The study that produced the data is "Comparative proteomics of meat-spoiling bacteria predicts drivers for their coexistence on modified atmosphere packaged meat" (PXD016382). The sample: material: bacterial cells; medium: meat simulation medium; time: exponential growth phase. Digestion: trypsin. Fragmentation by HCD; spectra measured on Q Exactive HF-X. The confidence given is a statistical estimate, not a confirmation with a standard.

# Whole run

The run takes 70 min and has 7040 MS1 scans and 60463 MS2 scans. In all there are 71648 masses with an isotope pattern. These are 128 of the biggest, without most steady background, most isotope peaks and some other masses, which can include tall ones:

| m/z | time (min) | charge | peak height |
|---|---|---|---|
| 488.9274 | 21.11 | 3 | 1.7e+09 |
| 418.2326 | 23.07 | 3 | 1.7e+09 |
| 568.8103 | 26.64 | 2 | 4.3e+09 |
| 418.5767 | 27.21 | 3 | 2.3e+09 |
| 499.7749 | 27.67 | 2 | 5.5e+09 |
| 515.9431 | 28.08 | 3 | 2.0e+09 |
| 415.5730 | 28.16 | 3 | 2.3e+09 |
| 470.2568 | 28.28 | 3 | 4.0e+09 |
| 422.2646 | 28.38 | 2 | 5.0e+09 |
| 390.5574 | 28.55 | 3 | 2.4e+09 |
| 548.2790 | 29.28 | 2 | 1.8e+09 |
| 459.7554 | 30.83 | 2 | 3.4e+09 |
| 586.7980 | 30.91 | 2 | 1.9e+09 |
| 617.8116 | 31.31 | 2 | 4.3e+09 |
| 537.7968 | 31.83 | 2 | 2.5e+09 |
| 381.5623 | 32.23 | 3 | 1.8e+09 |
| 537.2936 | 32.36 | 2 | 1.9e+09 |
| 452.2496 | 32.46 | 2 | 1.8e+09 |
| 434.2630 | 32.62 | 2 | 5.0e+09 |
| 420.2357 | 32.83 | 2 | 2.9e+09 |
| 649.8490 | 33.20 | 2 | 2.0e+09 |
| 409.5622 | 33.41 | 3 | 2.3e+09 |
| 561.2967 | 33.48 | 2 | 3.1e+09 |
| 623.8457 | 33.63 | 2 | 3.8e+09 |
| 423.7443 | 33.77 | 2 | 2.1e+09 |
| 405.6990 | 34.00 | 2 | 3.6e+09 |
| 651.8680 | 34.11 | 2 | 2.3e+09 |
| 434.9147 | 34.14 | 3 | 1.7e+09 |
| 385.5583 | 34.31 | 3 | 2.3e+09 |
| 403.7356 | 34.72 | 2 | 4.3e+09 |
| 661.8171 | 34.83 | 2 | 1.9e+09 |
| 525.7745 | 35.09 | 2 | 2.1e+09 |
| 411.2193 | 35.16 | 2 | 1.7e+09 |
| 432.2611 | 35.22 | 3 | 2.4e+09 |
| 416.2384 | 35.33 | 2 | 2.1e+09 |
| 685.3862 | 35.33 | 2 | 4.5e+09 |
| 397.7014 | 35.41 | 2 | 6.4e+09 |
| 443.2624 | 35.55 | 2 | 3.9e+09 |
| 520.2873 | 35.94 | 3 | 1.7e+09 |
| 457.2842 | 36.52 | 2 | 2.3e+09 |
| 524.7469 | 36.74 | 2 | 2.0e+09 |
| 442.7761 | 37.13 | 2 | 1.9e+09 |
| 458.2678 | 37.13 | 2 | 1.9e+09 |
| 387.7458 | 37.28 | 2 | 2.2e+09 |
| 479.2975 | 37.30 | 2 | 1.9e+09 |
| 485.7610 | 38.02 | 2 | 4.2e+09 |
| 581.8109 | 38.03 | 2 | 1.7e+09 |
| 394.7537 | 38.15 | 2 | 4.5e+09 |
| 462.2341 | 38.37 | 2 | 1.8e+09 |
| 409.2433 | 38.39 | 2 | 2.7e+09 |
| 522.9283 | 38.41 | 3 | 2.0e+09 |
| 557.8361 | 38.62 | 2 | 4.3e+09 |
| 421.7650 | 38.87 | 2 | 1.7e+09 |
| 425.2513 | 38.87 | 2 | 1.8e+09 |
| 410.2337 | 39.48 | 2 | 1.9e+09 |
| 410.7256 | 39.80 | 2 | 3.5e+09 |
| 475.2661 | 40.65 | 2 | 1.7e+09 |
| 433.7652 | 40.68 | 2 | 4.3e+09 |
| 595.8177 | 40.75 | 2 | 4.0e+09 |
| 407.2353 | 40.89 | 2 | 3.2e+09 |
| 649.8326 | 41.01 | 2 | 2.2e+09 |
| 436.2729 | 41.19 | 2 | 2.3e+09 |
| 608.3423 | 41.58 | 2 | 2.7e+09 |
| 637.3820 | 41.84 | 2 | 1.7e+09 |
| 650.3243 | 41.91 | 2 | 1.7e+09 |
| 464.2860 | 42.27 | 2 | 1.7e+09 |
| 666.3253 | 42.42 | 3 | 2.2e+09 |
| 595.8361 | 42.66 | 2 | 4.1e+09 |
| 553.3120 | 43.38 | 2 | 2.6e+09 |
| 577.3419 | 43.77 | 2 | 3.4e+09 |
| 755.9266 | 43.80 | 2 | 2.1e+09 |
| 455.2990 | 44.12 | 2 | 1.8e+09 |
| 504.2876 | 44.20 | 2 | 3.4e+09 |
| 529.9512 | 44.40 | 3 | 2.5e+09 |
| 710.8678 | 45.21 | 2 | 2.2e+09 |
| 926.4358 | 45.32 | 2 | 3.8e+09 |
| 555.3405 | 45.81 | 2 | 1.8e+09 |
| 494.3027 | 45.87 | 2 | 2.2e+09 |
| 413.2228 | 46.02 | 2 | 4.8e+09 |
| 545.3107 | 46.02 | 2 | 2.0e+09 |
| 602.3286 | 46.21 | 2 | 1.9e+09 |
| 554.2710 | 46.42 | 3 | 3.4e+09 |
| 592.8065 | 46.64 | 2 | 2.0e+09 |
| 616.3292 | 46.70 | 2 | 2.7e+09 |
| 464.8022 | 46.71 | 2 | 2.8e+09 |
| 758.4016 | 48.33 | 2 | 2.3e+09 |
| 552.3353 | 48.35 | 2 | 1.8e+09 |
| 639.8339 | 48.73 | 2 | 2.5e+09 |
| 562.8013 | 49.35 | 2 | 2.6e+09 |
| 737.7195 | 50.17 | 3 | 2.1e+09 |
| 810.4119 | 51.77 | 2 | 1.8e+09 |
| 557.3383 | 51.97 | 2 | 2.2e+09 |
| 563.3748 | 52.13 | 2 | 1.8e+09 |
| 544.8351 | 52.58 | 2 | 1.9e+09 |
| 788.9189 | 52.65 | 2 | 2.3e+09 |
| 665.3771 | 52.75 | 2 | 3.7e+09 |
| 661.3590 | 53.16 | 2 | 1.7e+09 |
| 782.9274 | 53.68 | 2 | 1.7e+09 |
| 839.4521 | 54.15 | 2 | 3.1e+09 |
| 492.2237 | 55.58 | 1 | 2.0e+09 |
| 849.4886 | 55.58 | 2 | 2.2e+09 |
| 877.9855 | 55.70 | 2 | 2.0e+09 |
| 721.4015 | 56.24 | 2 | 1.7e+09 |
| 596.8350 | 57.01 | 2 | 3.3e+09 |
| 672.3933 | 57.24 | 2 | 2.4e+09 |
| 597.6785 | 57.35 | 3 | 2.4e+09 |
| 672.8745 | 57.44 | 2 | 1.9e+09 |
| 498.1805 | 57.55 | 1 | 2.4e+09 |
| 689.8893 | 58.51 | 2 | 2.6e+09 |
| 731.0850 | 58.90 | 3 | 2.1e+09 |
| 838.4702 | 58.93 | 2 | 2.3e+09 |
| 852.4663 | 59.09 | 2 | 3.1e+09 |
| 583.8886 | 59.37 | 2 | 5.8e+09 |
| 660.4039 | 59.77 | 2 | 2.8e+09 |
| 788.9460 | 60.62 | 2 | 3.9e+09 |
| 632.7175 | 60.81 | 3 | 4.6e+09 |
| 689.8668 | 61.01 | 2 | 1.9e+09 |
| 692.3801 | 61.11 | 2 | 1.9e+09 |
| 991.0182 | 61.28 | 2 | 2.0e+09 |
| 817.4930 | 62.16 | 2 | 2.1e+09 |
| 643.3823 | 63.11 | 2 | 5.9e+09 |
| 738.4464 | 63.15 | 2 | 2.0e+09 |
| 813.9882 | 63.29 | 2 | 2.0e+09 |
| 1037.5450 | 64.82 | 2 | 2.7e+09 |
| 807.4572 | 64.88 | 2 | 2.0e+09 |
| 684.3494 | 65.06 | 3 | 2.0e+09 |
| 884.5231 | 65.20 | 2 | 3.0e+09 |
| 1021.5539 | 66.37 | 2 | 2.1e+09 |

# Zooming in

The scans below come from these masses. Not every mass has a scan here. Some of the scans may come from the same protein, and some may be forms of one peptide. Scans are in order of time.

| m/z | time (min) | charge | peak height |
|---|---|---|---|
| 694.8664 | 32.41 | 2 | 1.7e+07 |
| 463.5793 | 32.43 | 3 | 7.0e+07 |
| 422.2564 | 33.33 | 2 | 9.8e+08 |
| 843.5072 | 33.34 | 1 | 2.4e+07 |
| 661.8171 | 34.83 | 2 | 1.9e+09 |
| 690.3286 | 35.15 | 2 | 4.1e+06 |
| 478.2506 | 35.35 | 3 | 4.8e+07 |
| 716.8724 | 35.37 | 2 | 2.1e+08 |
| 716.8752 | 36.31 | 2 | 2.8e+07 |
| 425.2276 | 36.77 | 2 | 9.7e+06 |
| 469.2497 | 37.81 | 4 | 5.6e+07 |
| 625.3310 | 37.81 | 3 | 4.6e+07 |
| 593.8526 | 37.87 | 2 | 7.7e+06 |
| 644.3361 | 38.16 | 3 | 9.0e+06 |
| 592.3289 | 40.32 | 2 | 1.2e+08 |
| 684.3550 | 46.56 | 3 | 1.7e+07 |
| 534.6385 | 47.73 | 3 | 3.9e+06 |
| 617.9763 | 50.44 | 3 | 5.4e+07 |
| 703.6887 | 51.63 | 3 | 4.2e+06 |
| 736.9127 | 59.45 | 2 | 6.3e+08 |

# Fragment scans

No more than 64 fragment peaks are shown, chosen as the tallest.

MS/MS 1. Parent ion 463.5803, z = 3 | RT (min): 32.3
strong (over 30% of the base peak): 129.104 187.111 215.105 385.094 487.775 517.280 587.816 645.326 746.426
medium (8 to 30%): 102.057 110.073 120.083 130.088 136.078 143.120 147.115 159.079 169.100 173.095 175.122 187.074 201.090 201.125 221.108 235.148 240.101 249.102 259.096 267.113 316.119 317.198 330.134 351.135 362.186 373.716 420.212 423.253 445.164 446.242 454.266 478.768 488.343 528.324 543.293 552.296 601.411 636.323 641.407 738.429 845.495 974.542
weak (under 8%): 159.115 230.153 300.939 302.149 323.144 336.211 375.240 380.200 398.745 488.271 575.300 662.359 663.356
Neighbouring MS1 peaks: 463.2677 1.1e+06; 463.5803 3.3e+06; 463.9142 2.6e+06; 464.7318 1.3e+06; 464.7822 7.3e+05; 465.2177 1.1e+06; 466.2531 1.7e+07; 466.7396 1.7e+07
Peak labels: 102.057 (Imm-E); 159.079 (internal DA-CO); 173.095 (internal AE-CO); 175.122 (y1); 187.074 (internal DA); 187.111 (a2); 201.090 (internal AE); 201.125 (internal VT); 215.105 (b2); 230.153 (internal TK); 259.096 (internal EE); 316.119 (internal DAE); 317.198 (y3); 330.134 (internal AEE); 373.716 (y7²⁺); 423.253 (y8²⁺); 445.164 (internal DAEE); 446.242 (y4); 478.768 (y9-H2O²⁺); 487.775 (y9²⁺); 517.280 (y5); 543.293 (y10-H2O²⁺); 552.296 (y10²⁺); 587.816 (y11²⁺); 636.323 (y12-H2O²⁺); 645.326 (y12²⁺); 746.426 (y7); 845.495 (y8); 974.542 (y9)
Best candidate: VDAEEVTKAEAAR
Reliability: 99%
Alternative assignments: none in contention

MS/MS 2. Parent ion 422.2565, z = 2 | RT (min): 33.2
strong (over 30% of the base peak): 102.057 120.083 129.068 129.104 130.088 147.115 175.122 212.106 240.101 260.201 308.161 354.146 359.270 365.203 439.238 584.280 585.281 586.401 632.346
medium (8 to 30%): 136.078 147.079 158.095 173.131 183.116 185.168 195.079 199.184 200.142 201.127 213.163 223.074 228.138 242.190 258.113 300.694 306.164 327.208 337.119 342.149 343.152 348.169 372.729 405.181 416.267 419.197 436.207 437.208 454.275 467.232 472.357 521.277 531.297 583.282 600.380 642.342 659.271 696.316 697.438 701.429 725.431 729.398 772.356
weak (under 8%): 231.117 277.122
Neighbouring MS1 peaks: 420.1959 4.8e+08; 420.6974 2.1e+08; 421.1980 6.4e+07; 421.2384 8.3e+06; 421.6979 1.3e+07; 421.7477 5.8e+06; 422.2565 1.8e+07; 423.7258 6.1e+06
Peak labels: 102.057 (a1); 129.104 (y1-H2O); 130.088 (y1-NH3); 147.115 (y1); 240.101 (b2-H2O); 242.190 (y2-H2O); 258.113 (b2); 260.201 (y2); 327.208 (internal NIV); 354.146 (b3-H2O); 359.270 (y3); 467.232 (b4-H2O); 472.357 (y4); 586.401 (y5); 697.438 (y6-NH3)
Best candidate: EQNIVIK
Reliability: 99%
Alternative assignments: none in contention

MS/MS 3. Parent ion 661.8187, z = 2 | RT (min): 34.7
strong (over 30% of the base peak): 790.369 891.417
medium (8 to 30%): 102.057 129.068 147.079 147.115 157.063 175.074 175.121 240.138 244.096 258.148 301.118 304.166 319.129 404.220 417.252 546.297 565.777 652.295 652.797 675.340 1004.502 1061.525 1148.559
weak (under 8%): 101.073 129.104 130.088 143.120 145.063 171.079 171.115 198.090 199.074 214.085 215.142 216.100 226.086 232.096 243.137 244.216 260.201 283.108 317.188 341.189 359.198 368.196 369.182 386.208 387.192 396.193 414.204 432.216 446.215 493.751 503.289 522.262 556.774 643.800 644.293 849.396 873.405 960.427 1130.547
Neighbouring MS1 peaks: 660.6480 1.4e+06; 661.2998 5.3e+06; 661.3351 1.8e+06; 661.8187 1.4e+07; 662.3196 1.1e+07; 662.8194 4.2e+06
Peak labels: 102.057 (Imm-E); 143.120 (internal GL-CO); 145.063 (internal SG); 147.079 (a2); 157.063 (b2-H2O); 171.115 (internal GL); 175.074 (b2); 175.121 (y1); 214.085 (internal SSG-H2O); 215.142 (internal LT); 232.096 (internal SSG); 240.138 (internal SGL-H2O); 243.137 (internal EI); 244.096 (b3-H2O); 258.148 (internal SGL); 301.118 (b4-H2O); 304.166 (y2); 319.129 (b4); 359.198 (internal SGLT); 387.192 (internal GLTD); 404.220 (a5); 414.204 (b5-H2O); 417.252 (y3); 432.216 (b5); 446.215 (y7²⁺); 493.751 (y8-H2O²⁺); 522.262 (y9-H2O²⁺); 546.297 (y4); 565.777 (y10-H2O²⁺); 675.340 (y5); 790.369 (y6); 873.405 (y7-H2O); 891.417 (y7); 1004.502 (y8); 1061.525 (y9); 1130.547 (y10-H2O); 1148.559 (y10)
Best candidate: SSSGLTDEEIER
Reliability: 99%
Alternative assignments: none in contention

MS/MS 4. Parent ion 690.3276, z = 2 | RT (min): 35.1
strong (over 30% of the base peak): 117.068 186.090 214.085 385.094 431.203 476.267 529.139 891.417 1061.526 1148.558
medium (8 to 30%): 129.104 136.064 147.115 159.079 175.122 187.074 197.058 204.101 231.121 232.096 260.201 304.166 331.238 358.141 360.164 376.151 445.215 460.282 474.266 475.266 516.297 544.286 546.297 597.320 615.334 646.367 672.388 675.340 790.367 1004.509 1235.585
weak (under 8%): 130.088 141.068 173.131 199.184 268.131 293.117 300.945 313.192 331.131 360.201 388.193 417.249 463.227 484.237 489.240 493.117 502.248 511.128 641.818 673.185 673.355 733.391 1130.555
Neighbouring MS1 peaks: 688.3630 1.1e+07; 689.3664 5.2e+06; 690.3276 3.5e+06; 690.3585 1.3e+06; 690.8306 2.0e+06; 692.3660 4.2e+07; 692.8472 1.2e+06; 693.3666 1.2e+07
Compared with scan 3, this peptide measures about 57.02 Da heavier. Shared peaks include scan 3's y3, y4, y5, y6, y7, y8, y9 and y10. Shifted by that mass: scan 3's b2 to 232.096, b4 to 376.151, b5 to 489.240.
Peak labels: 117.068 (a1); 175.122 (y1); 204.101 (a2); 214.085 (b2-H2O); 232.096 (b2); 304.166 (y2); 358.141 (b4-H2O); 376.151 (b4); 417.249 (y3); 489.240 (b5); 546.297 (y4); 675.340 (y5); 790.367 (y6); 891.417 (y7); 1004.509 (y8); 1061.526 (y9); 1130.555 (y10-H2O); 1148.558 (y10); 1235.585 (y11)
Best candidate: [Carbamidomethyl]-SSSGLTDEEIER
Reliability: 80%
Alternative assignments: anything else, 20%

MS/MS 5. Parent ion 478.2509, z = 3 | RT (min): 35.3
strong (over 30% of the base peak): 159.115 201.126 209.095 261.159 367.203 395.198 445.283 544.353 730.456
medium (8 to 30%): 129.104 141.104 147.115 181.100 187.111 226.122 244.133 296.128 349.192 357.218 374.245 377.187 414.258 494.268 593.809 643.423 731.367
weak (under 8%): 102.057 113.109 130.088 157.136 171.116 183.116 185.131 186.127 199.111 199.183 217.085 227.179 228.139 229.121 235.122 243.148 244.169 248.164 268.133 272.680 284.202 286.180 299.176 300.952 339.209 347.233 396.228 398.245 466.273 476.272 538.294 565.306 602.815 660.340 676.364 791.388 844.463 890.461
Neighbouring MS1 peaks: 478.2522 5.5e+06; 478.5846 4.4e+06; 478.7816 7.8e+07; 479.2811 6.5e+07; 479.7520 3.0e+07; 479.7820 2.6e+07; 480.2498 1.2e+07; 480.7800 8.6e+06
Peak labels: 102.057 (Imm-E); 129.104 (y1-H2O); 130.088 (y1-NH3); 147.115 (y1); 201.126 (a2); 229.121 (b2); 248.164 (y2); 347.233 (y3); 538.294 (y10²⁺); 593.809 (y11-H2O²⁺); 602.815 (y11²⁺); 676.364 (y6); 791.388 (y7); 890.461 (y8)
Best candidate: DLEGKVDAEEVTK
Reliability: 90%
Alternative assignments: none in contention

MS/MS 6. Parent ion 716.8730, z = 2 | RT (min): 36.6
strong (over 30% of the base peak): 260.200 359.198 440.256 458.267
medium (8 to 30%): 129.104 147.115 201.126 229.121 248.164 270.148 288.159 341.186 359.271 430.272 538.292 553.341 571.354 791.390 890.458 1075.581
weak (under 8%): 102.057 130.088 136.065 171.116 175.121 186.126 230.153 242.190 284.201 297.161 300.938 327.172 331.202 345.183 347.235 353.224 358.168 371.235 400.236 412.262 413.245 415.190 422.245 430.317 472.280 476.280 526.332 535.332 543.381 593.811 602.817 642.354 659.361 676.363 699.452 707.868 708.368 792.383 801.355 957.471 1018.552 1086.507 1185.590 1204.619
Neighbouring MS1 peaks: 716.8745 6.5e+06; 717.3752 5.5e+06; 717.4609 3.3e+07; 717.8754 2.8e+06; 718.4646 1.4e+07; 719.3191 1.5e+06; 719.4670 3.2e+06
Same neutral mass as scan 5, in a different charge state. Shared peaks include scan 5's y1, y2, y3, y6, y7, y8, y10²⁺ and y11²⁺.
Peak labels: 102.057 (Imm-E); 129.104 (y1-H2O); 130.088 (y1-NH3); 147.115 (y1); 186.126 (internal GK); 201.126 (a2); 229.121 (b2); 230.153 (y2-H2O); 248.164 (y2); 347.235 (y3); 358.168 (b3); 415.190 (b4); 458.267 (y4-H2O); 476.280 (y4); 538.292 (y10²⁺); 593.811 (y11-H2O²⁺); 602.817 (y11²⁺); 642.354 (b6); 659.361 (y12²⁺); 676.363 (y6); 707.868 (precursor-H2O²⁺); 708.368 (precursor-NH3²⁺); 791.390 (y7); 890.458 (y8); 957.471 (b9); 1018.552 (y9); 1075.581 (y10); 1086.507 (b10); 1185.590 (b11); 1204.619 (y11)
Best candidate: DLEGKVDAEEVTK
Reliability: 99%
Alternative assignments: none in contention

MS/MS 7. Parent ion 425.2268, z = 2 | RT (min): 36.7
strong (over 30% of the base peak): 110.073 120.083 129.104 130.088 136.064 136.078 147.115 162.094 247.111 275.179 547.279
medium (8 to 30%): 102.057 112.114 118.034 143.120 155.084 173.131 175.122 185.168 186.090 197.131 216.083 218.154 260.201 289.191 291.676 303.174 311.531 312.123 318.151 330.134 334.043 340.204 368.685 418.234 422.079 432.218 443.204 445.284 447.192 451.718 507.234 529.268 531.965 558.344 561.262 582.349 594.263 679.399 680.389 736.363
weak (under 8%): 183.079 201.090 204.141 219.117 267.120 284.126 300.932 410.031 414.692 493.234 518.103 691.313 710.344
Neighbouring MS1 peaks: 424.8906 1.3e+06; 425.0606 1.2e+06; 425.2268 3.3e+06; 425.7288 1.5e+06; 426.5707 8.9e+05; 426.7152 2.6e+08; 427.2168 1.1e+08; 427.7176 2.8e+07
Peak labels: 102.057 (Imm-E); 112.114 (a1); 129.104 (y1-H2O); 130.088 (y1-NH3); 136.078 (Imm-Y); 147.115 (y1); 218.154 (y2); 275.179 (a2); 289.191 (y3); 303.174 (b2); 312.123 (internal EEA-H2O); 330.134 (internal EEA); 418.234 (y4); 432.218 (b3); 529.268 (y5-H2O); 547.279 (y5); 561.262 (b4); 710.344 (y6)
Best candidate: [Delta:H(2)C(2)]-LYEEAAK
Reliability: 80%
Alternative assignments: anything else, 20%

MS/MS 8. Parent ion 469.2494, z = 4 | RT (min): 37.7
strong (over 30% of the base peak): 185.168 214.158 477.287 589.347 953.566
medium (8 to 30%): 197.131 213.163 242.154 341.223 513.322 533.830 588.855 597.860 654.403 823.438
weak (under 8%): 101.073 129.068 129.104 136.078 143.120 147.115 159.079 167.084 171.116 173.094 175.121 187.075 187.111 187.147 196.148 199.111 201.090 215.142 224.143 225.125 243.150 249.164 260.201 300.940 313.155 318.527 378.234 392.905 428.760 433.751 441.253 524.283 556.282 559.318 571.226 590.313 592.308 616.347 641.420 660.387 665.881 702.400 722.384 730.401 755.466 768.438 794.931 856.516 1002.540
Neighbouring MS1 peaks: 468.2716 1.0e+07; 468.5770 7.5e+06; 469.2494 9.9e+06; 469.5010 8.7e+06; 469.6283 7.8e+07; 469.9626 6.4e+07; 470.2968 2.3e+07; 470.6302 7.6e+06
Against scan 1, the neutral mass is about 485.25 Da heavier. Moved by the same mass, divided by the ion's charge: scan 1's y5 to 1002.540 (y9 here), y7²⁺ to 616.347 (y11²⁺ here), y8²⁺ to 665.881 (y12²⁺ here), y9²⁺ to 730.401 (y13²⁺ here), y10²⁺ to 794.931 (y14²⁺ here).
Peak labels: 129.104 (y1-H2O); 147.115 (y1); 187.111 (a2); 260.201 (y2); 592.308 (y16³⁺); 616.347 (y11²⁺); 660.387 (y5); 665.881 (y12²⁺); 730.401 (y13²⁺); 794.931 (y14²⁺); 1002.540 (y9)
Best candidate: VDAEEVTKAEAARDELK
Reliability: 90%
Alternative assignments: none in contention
Further peaks fit a co-eluting peptide: VIQIPTNKPIQR, charge 3, m/z 469.63; its peaks: 175.121 (y1); 213.163 (b2); 341.223 (b3); 513.322 (y4); 641.420 (y5); 755.466 (y6); 856.516 (y7); 953.566 (y8)

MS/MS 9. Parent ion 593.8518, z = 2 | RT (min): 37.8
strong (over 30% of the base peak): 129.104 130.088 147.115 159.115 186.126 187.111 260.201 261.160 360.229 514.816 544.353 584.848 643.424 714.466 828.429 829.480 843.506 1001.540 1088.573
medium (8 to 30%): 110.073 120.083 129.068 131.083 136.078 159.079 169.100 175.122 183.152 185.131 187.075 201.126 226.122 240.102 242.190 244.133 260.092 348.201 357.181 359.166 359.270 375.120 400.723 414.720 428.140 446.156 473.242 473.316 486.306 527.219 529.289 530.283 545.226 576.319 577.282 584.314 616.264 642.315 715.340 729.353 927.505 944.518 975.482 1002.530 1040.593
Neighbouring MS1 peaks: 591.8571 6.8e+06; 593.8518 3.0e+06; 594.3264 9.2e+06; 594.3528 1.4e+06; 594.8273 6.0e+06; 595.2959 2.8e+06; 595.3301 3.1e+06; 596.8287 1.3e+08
Against scan 2, this peptide measures about 343.19 Da heavier. The peaks in common include that scan's y1, y2 and y3.
Peak labels: 129.104 (y1-H2O); 130.088 (y1-NH3); 131.083 (a2); 147.115 (y1); 159.079 (b2); 242.190 (y2-H2O); 260.201 (y2); 359.270 (y3); 414.720 (b8²⁺); 473.242 (b5); 486.306 (y8²⁺); 514.816 (y9²⁺); 584.848 (precursor-H2O²⁺); 714.466 (y6); 715.340 (b7); 828.429 (b8); 843.506 (y7); 927.505 (b9); 1040.593 (b10)
Best candidate: GTGKEQNIVIK
Reliability: 99%
Alternative assignments: none in contention

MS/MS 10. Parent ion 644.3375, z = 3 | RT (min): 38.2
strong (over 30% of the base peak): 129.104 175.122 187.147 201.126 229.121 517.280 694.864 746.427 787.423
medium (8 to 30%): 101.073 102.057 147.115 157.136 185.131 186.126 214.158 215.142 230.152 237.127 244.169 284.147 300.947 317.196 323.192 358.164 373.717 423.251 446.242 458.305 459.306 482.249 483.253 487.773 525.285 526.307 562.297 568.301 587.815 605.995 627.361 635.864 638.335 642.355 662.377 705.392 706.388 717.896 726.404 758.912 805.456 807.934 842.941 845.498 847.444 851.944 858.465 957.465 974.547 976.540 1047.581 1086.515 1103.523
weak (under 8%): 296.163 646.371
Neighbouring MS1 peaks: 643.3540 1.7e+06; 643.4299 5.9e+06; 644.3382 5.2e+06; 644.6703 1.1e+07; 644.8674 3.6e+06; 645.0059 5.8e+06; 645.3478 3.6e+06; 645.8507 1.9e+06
Compared with scan 6, this peptide measures about 498.26 Da heavier. Recurring here: that scan's b2, b3, b6, b9 and b10. Moved by the same mass, divided by the ion's charge: scan 6's y2 to 746.427 (y7 here), y3 to 845.498 (y8 here), y4 to 974.547 (y9 here), y10²⁺ to 787.423 (y15²⁺ here), y11²⁺ to 851.944 (y16²⁺ here).
Peak labels: 102.057 (Imm-E); 175.122 (y1); 186.126 (internal GK); 201.126 (a2); 229.121 (b2); 230.152 (internal TK); 317.196 (y3); 323.192 (y6²⁺); 358.164 (b3); 373.717 (y7²⁺); 423.251 (y8²⁺); 446.242 (y4); 487.773 (y9²⁺); 517.280 (y5); 525.285 (y15³⁺); 568.301 (y16³⁺); 587.815 (y11²⁺); 605.995 (y17³⁺); 627.361 (y6-H2O); 638.335 (precursor-H2O³⁺); 642.355 (b6); 694.864 (y13²⁺); 746.427 (y7); 758.912 (y14²⁺); 787.423 (y15²⁺); 842.941 (y16-H2O²⁺); 845.498 (y8); 851.944 (y16²⁺); 957.465 (b9); 974.547 (y9); 1086.515 (b10)
Best candidate: DLEGKVDAEEVTKAEAAR
Reliability: 99%
Alternative assignments: none in contention

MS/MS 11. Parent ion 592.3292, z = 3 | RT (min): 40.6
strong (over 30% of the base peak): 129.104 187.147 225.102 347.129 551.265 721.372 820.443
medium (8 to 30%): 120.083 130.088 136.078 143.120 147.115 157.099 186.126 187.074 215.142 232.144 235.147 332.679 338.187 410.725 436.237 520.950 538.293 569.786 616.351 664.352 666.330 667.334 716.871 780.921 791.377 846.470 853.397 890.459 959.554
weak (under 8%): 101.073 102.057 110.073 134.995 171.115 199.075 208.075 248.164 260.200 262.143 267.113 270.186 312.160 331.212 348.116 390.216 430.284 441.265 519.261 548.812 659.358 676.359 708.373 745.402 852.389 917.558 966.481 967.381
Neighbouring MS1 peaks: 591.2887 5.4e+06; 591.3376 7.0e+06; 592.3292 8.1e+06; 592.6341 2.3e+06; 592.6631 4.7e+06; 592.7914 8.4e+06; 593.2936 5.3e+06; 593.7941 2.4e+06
Relative to scan 6, the neutral mass is about 342.23 Da heavier. The peaks in common include scan 6's y1, y2, y6, y8, y10²⁺ and y12²⁺.
Peak labels: 102.057 (Imm-E); 129.104 (y1-H2O); 130.088 (y1-NH3); 147.115 (y1); 187.147 (a2); 215.142 (b2); 248.164 (y2); 520.950 (y14³⁺); 538.293 (y10²⁺); 659.358 (y12²⁺); 676.359 (y6); 716.871 (y13²⁺); 780.921 (y14²⁺); 890.459 (y8)
Best candidate: TLKDLEGKVDAEEVTK
Reliability: 99%
Alternative assignments: none in contention

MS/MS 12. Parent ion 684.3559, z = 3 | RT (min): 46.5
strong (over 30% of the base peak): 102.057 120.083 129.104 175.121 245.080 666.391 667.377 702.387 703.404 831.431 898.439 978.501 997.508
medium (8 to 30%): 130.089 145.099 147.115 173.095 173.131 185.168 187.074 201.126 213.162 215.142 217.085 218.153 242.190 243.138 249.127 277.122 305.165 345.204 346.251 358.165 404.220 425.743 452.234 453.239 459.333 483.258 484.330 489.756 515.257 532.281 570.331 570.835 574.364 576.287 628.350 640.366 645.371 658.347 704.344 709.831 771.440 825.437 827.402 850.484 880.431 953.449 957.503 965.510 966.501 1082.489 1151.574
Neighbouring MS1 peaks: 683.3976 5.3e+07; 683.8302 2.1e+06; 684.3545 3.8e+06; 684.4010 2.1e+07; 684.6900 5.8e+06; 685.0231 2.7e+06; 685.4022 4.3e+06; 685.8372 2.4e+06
Peak labels: 102.057 (Imm-E); 120.083 (Imm-F); 129.104 (y1-H2O); 130.089 (y1-NH3); 147.115 (y1); 201.126 (y2-NH3); 217.085 (a2); 218.153 (y2); 245.080 (b2); 346.251 (y3); 358.165 (b3); 425.743 (y7²⁺); 459.333 (y4); 483.258 (y8²⁺); 574.364 (y5); 576.287 (y10²⁺); 658.347 (b6); 703.404 (y6); 771.440 (b7); 850.484 (y7); 957.503 (b9); 965.510 (y8); 1151.574 (y10)
Best candidate: DELKTALEGEDFEDIKAK
Reliability: 99%
Alternative assignments: none in contention

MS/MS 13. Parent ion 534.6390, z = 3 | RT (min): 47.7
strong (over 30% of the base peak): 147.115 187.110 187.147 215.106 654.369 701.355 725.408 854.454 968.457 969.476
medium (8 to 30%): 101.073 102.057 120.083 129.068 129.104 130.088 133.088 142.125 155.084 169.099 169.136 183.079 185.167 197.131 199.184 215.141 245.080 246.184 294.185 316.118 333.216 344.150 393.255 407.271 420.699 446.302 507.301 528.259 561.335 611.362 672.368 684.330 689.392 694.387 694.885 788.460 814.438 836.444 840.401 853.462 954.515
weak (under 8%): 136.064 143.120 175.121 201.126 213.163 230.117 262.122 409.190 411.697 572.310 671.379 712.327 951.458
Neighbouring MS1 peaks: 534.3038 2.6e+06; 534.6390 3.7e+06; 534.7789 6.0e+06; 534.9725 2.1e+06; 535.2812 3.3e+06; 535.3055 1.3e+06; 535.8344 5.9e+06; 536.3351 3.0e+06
Peak labels: 101.073 (Imm-Q); 102.057 (Imm-E); 129.104 (y1-H2O); 130.088 (y1-NH3); 147.115 (y1); 215.141 (y4-NH3²⁺); 246.184 (y2); 333.216 (y3); 446.302 (y4); 561.335 (y5); 572.310 (b5); 671.379 (y6-H2O); 672.368 (y6-NH3); 684.330 (b6-NH3); 689.392 (y6); 701.355 (b6); 788.460 (y7); 814.438 (b7)
Best candidate: KDTLNEIVQN[Deamidated]LSVK
Reliability: 99%
Alternative assignments: none in contention

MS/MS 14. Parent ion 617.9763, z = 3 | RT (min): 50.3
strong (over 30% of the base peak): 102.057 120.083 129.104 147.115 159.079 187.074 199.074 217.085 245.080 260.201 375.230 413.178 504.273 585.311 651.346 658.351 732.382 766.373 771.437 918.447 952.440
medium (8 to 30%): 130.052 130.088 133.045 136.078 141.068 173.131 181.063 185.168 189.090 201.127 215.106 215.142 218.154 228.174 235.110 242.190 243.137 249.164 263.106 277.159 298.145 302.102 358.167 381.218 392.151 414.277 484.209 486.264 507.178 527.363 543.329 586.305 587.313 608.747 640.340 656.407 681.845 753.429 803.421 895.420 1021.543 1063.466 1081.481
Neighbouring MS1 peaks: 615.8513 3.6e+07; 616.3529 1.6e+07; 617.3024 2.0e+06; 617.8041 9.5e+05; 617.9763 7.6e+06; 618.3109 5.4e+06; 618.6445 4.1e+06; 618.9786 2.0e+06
Compared with scan 12, the neutral mass is about 199.14 Da lighter. Recurring here: scan 12's b2, b3, b6, b7 and y1. Shifted by that mass: that scan's y4 to 260.201 (y2 here), y5 to 375.230 (y3 here), y6 to 504.273 (y4 here), y7 to 651.346 (y5 here), y8 to 766.373 (y6 here).
Peak labels: 102.057 (Imm-E); 120.083 (Imm-F); 129.104 (y1-H2O); 130.088 (y1-NH3); 147.115 (y1); 159.079 (internal EG-CO); 187.074 (internal EG); 215.142 (internal EL-CO); 217.085 (a2); 235.110 (internal DF-CO); 242.190 (y2-H2O); 243.137 (internal EL); 245.080 (b2); 260.201 (y2); 263.106 (internal DF); 302.102 (internal GED); 358.167 (b3); 375.230 (y3); 392.151 (internal EDF); 414.277 (internal LKTA); 486.264 (b4); 504.273 (y4); 507.178 (internal DFED); 587.313 (b5); 640.340 (b6-H2O); 651.346 (y5); 658.351 (b6); 753.429 (b7-H2O); 766.373 (y6); 771.437 (b7); 895.420 (y7); 952.440 (y8); 1063.466 (y9-H2O); 1081.481 (y9)
Best candidate: DELKTALEGEDFEDIK
Reliability: 99%
Alternative assignments: none in contention
Further peaks fit a co-eluting peptide: ESVDAFGFYAK, charge 2, m/z 617.30; its peaks: 218.154 (y2); 381.218 (y3); 585.311 (y5); 732.382 (y6); 803.421 (y7); 918.447 (y8)

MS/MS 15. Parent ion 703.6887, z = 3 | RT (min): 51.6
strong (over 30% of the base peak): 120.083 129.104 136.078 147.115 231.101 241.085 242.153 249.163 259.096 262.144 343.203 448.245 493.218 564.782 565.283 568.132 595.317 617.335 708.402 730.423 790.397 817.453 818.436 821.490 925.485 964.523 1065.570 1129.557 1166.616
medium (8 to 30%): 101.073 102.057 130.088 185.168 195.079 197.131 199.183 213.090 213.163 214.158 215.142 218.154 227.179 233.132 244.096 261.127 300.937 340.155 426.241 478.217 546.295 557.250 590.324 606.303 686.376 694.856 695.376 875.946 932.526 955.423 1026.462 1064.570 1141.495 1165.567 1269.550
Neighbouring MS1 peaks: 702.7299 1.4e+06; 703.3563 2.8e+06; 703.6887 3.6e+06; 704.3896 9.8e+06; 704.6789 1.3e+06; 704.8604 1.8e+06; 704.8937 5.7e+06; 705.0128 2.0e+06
Peak labels: 101.073 (Imm-Q); 102.057 (a1); 120.083 (Imm-F); 129.104 (y1-H2O); 130.088 (y1-NH3); 147.115 (y1); 231.101 (a2); 241.085 (b2-H2O); 259.096 (b2); 262.144 (y2); 340.155 (b3-H2O); 343.203 (y3-H2O); 448.245 (y4); 478.217 (b8-H2O²⁺); 595.317 (y5); 708.402 (y6); 818.436 (y14²⁺); 821.490 (y7); 875.946 (y15²⁺); 925.485 (y16²⁺); 932.526 (y8-NH3); 955.423 (b8-H2O); 1026.462 (b9-H2O); 1064.570 (y9); 1065.570 (y9 M+1); 1141.495 (b10-H2O); 1269.550 (b11-H2O)
Best candidate: EEVDTRNEADQLIFSVDK as its M+1 isotope
Reliability: 99%
Alternative assignments: none in contention

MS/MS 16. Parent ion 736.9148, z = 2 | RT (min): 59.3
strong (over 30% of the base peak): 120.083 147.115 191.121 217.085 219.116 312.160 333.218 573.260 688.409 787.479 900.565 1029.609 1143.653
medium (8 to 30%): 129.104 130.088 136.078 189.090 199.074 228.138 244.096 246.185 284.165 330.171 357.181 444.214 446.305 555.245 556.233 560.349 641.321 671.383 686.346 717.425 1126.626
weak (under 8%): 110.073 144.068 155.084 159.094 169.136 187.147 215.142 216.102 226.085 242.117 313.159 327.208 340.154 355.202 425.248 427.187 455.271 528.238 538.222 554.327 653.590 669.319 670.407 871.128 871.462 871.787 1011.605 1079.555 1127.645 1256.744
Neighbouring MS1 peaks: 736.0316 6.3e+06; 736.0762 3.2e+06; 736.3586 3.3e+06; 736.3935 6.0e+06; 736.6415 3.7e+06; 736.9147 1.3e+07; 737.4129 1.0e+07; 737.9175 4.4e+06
Against scan 13, the neutral mass is about 129.08 Da lighter. Recurring here: that scan's y1, y2, y3 and y4.
Peak labels: 129.104 (y1-H2O); 130.088 (y1-NH3); 147.115 (y1); 187.147 (internal TL-CO); 189.090 (a2); 199.074 (b2-H2O); 215.142 (internal TL); 216.102 (internal NE-CO); 217.085 (b2); 226.085 (internal NE-H2O); 228.138 (internal LN); 244.096 (internal NE); 246.185 (y2); 312.160 (b3-H2O); 330.171 (b3); 333.218 (y3); 357.181 (internal LNE); 427.187 (b4-NH3); 444.214 (b4); 446.305 (y4); 455.271 (internal IVQN); 555.245 (b5-H2O); 556.233 (b5-NH3); 560.349 (y5); 573.260 (b5); 669.319 (b6-NH3); 671.383 (y6-NH3); 686.346 (b6); 688.409 (y6); 787.479 (y7); 900.565 (y8); 1011.605 (y9-H2O); 1029.609 (y9); 1126.626 (y10-NH3); 1143.653 (y10); 1256.744 (y11)
Best candidate: DTLNEIVQNLSVK
Reliability: 99%
Alternative assignments: none in contention

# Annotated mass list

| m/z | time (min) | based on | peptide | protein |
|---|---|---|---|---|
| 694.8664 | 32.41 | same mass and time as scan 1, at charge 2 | VDAEEVTKAEAAR | dnaK |
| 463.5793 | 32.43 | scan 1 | VDAEEVTKAEAAR | dnaK |
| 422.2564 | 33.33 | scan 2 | EQNIVIK | dnaK |
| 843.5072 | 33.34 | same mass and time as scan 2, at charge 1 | EQNIVIK | dnaK |
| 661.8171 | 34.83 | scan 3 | SSSGLTDEEIER | dnaK |
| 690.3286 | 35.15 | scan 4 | [Carbamidomethyl]-SSSGLTDEEIER (uncertain) | dnaK, if the peptide is right |
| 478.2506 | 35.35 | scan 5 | DLEGKVDAEEVTK | dnaK |
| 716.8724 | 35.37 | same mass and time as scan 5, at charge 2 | DLEGKVDAEEVTK | dnaK |
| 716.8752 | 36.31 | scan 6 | DLEGKVDAEEVTK | dnaK |
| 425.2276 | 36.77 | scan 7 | [Delta:H(2)C(2)]-LYEEAAK (uncertain) | dnaK, if the peptide is right |
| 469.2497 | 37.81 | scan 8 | VDAEEVTKAEAARDELK | dnaK |
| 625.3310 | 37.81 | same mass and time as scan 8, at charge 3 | VDAEEVTKAEAARDELK | dnaK |
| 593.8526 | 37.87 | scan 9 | GTGKEQNIVIK | dnaK |
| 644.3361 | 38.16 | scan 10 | DLEGKVDAEEVTKAEAAR | dnaK |
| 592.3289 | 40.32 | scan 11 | TLKDLEGKVDAEEVTK | dnaK |
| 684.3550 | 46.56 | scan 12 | DELKTALEGEDFEDIKAK | dnaK |
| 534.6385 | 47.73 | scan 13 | KDTLNEIVQN[Deamidated]LSVK | dnaK |
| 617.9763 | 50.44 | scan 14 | DELKTALEGEDFEDIK | dnaK |
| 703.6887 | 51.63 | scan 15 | EEVDTRNEADQLIFSVDK as its M+1 isotope | dnaK |
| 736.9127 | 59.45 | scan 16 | DTLNEIVQNLSVK | dnaK |

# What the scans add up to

- Scans 1, 2, 3, 5, 6, 8, 9, 10, 11, 12, 13, 14, 15 and 16: 13 peptides of Chaperone protein DnaK (dnaK, A0A1D2KP24). These scans cover residues 462-484 and 501-571 of its 612 residues. Scans 4 and 7 may belong here too.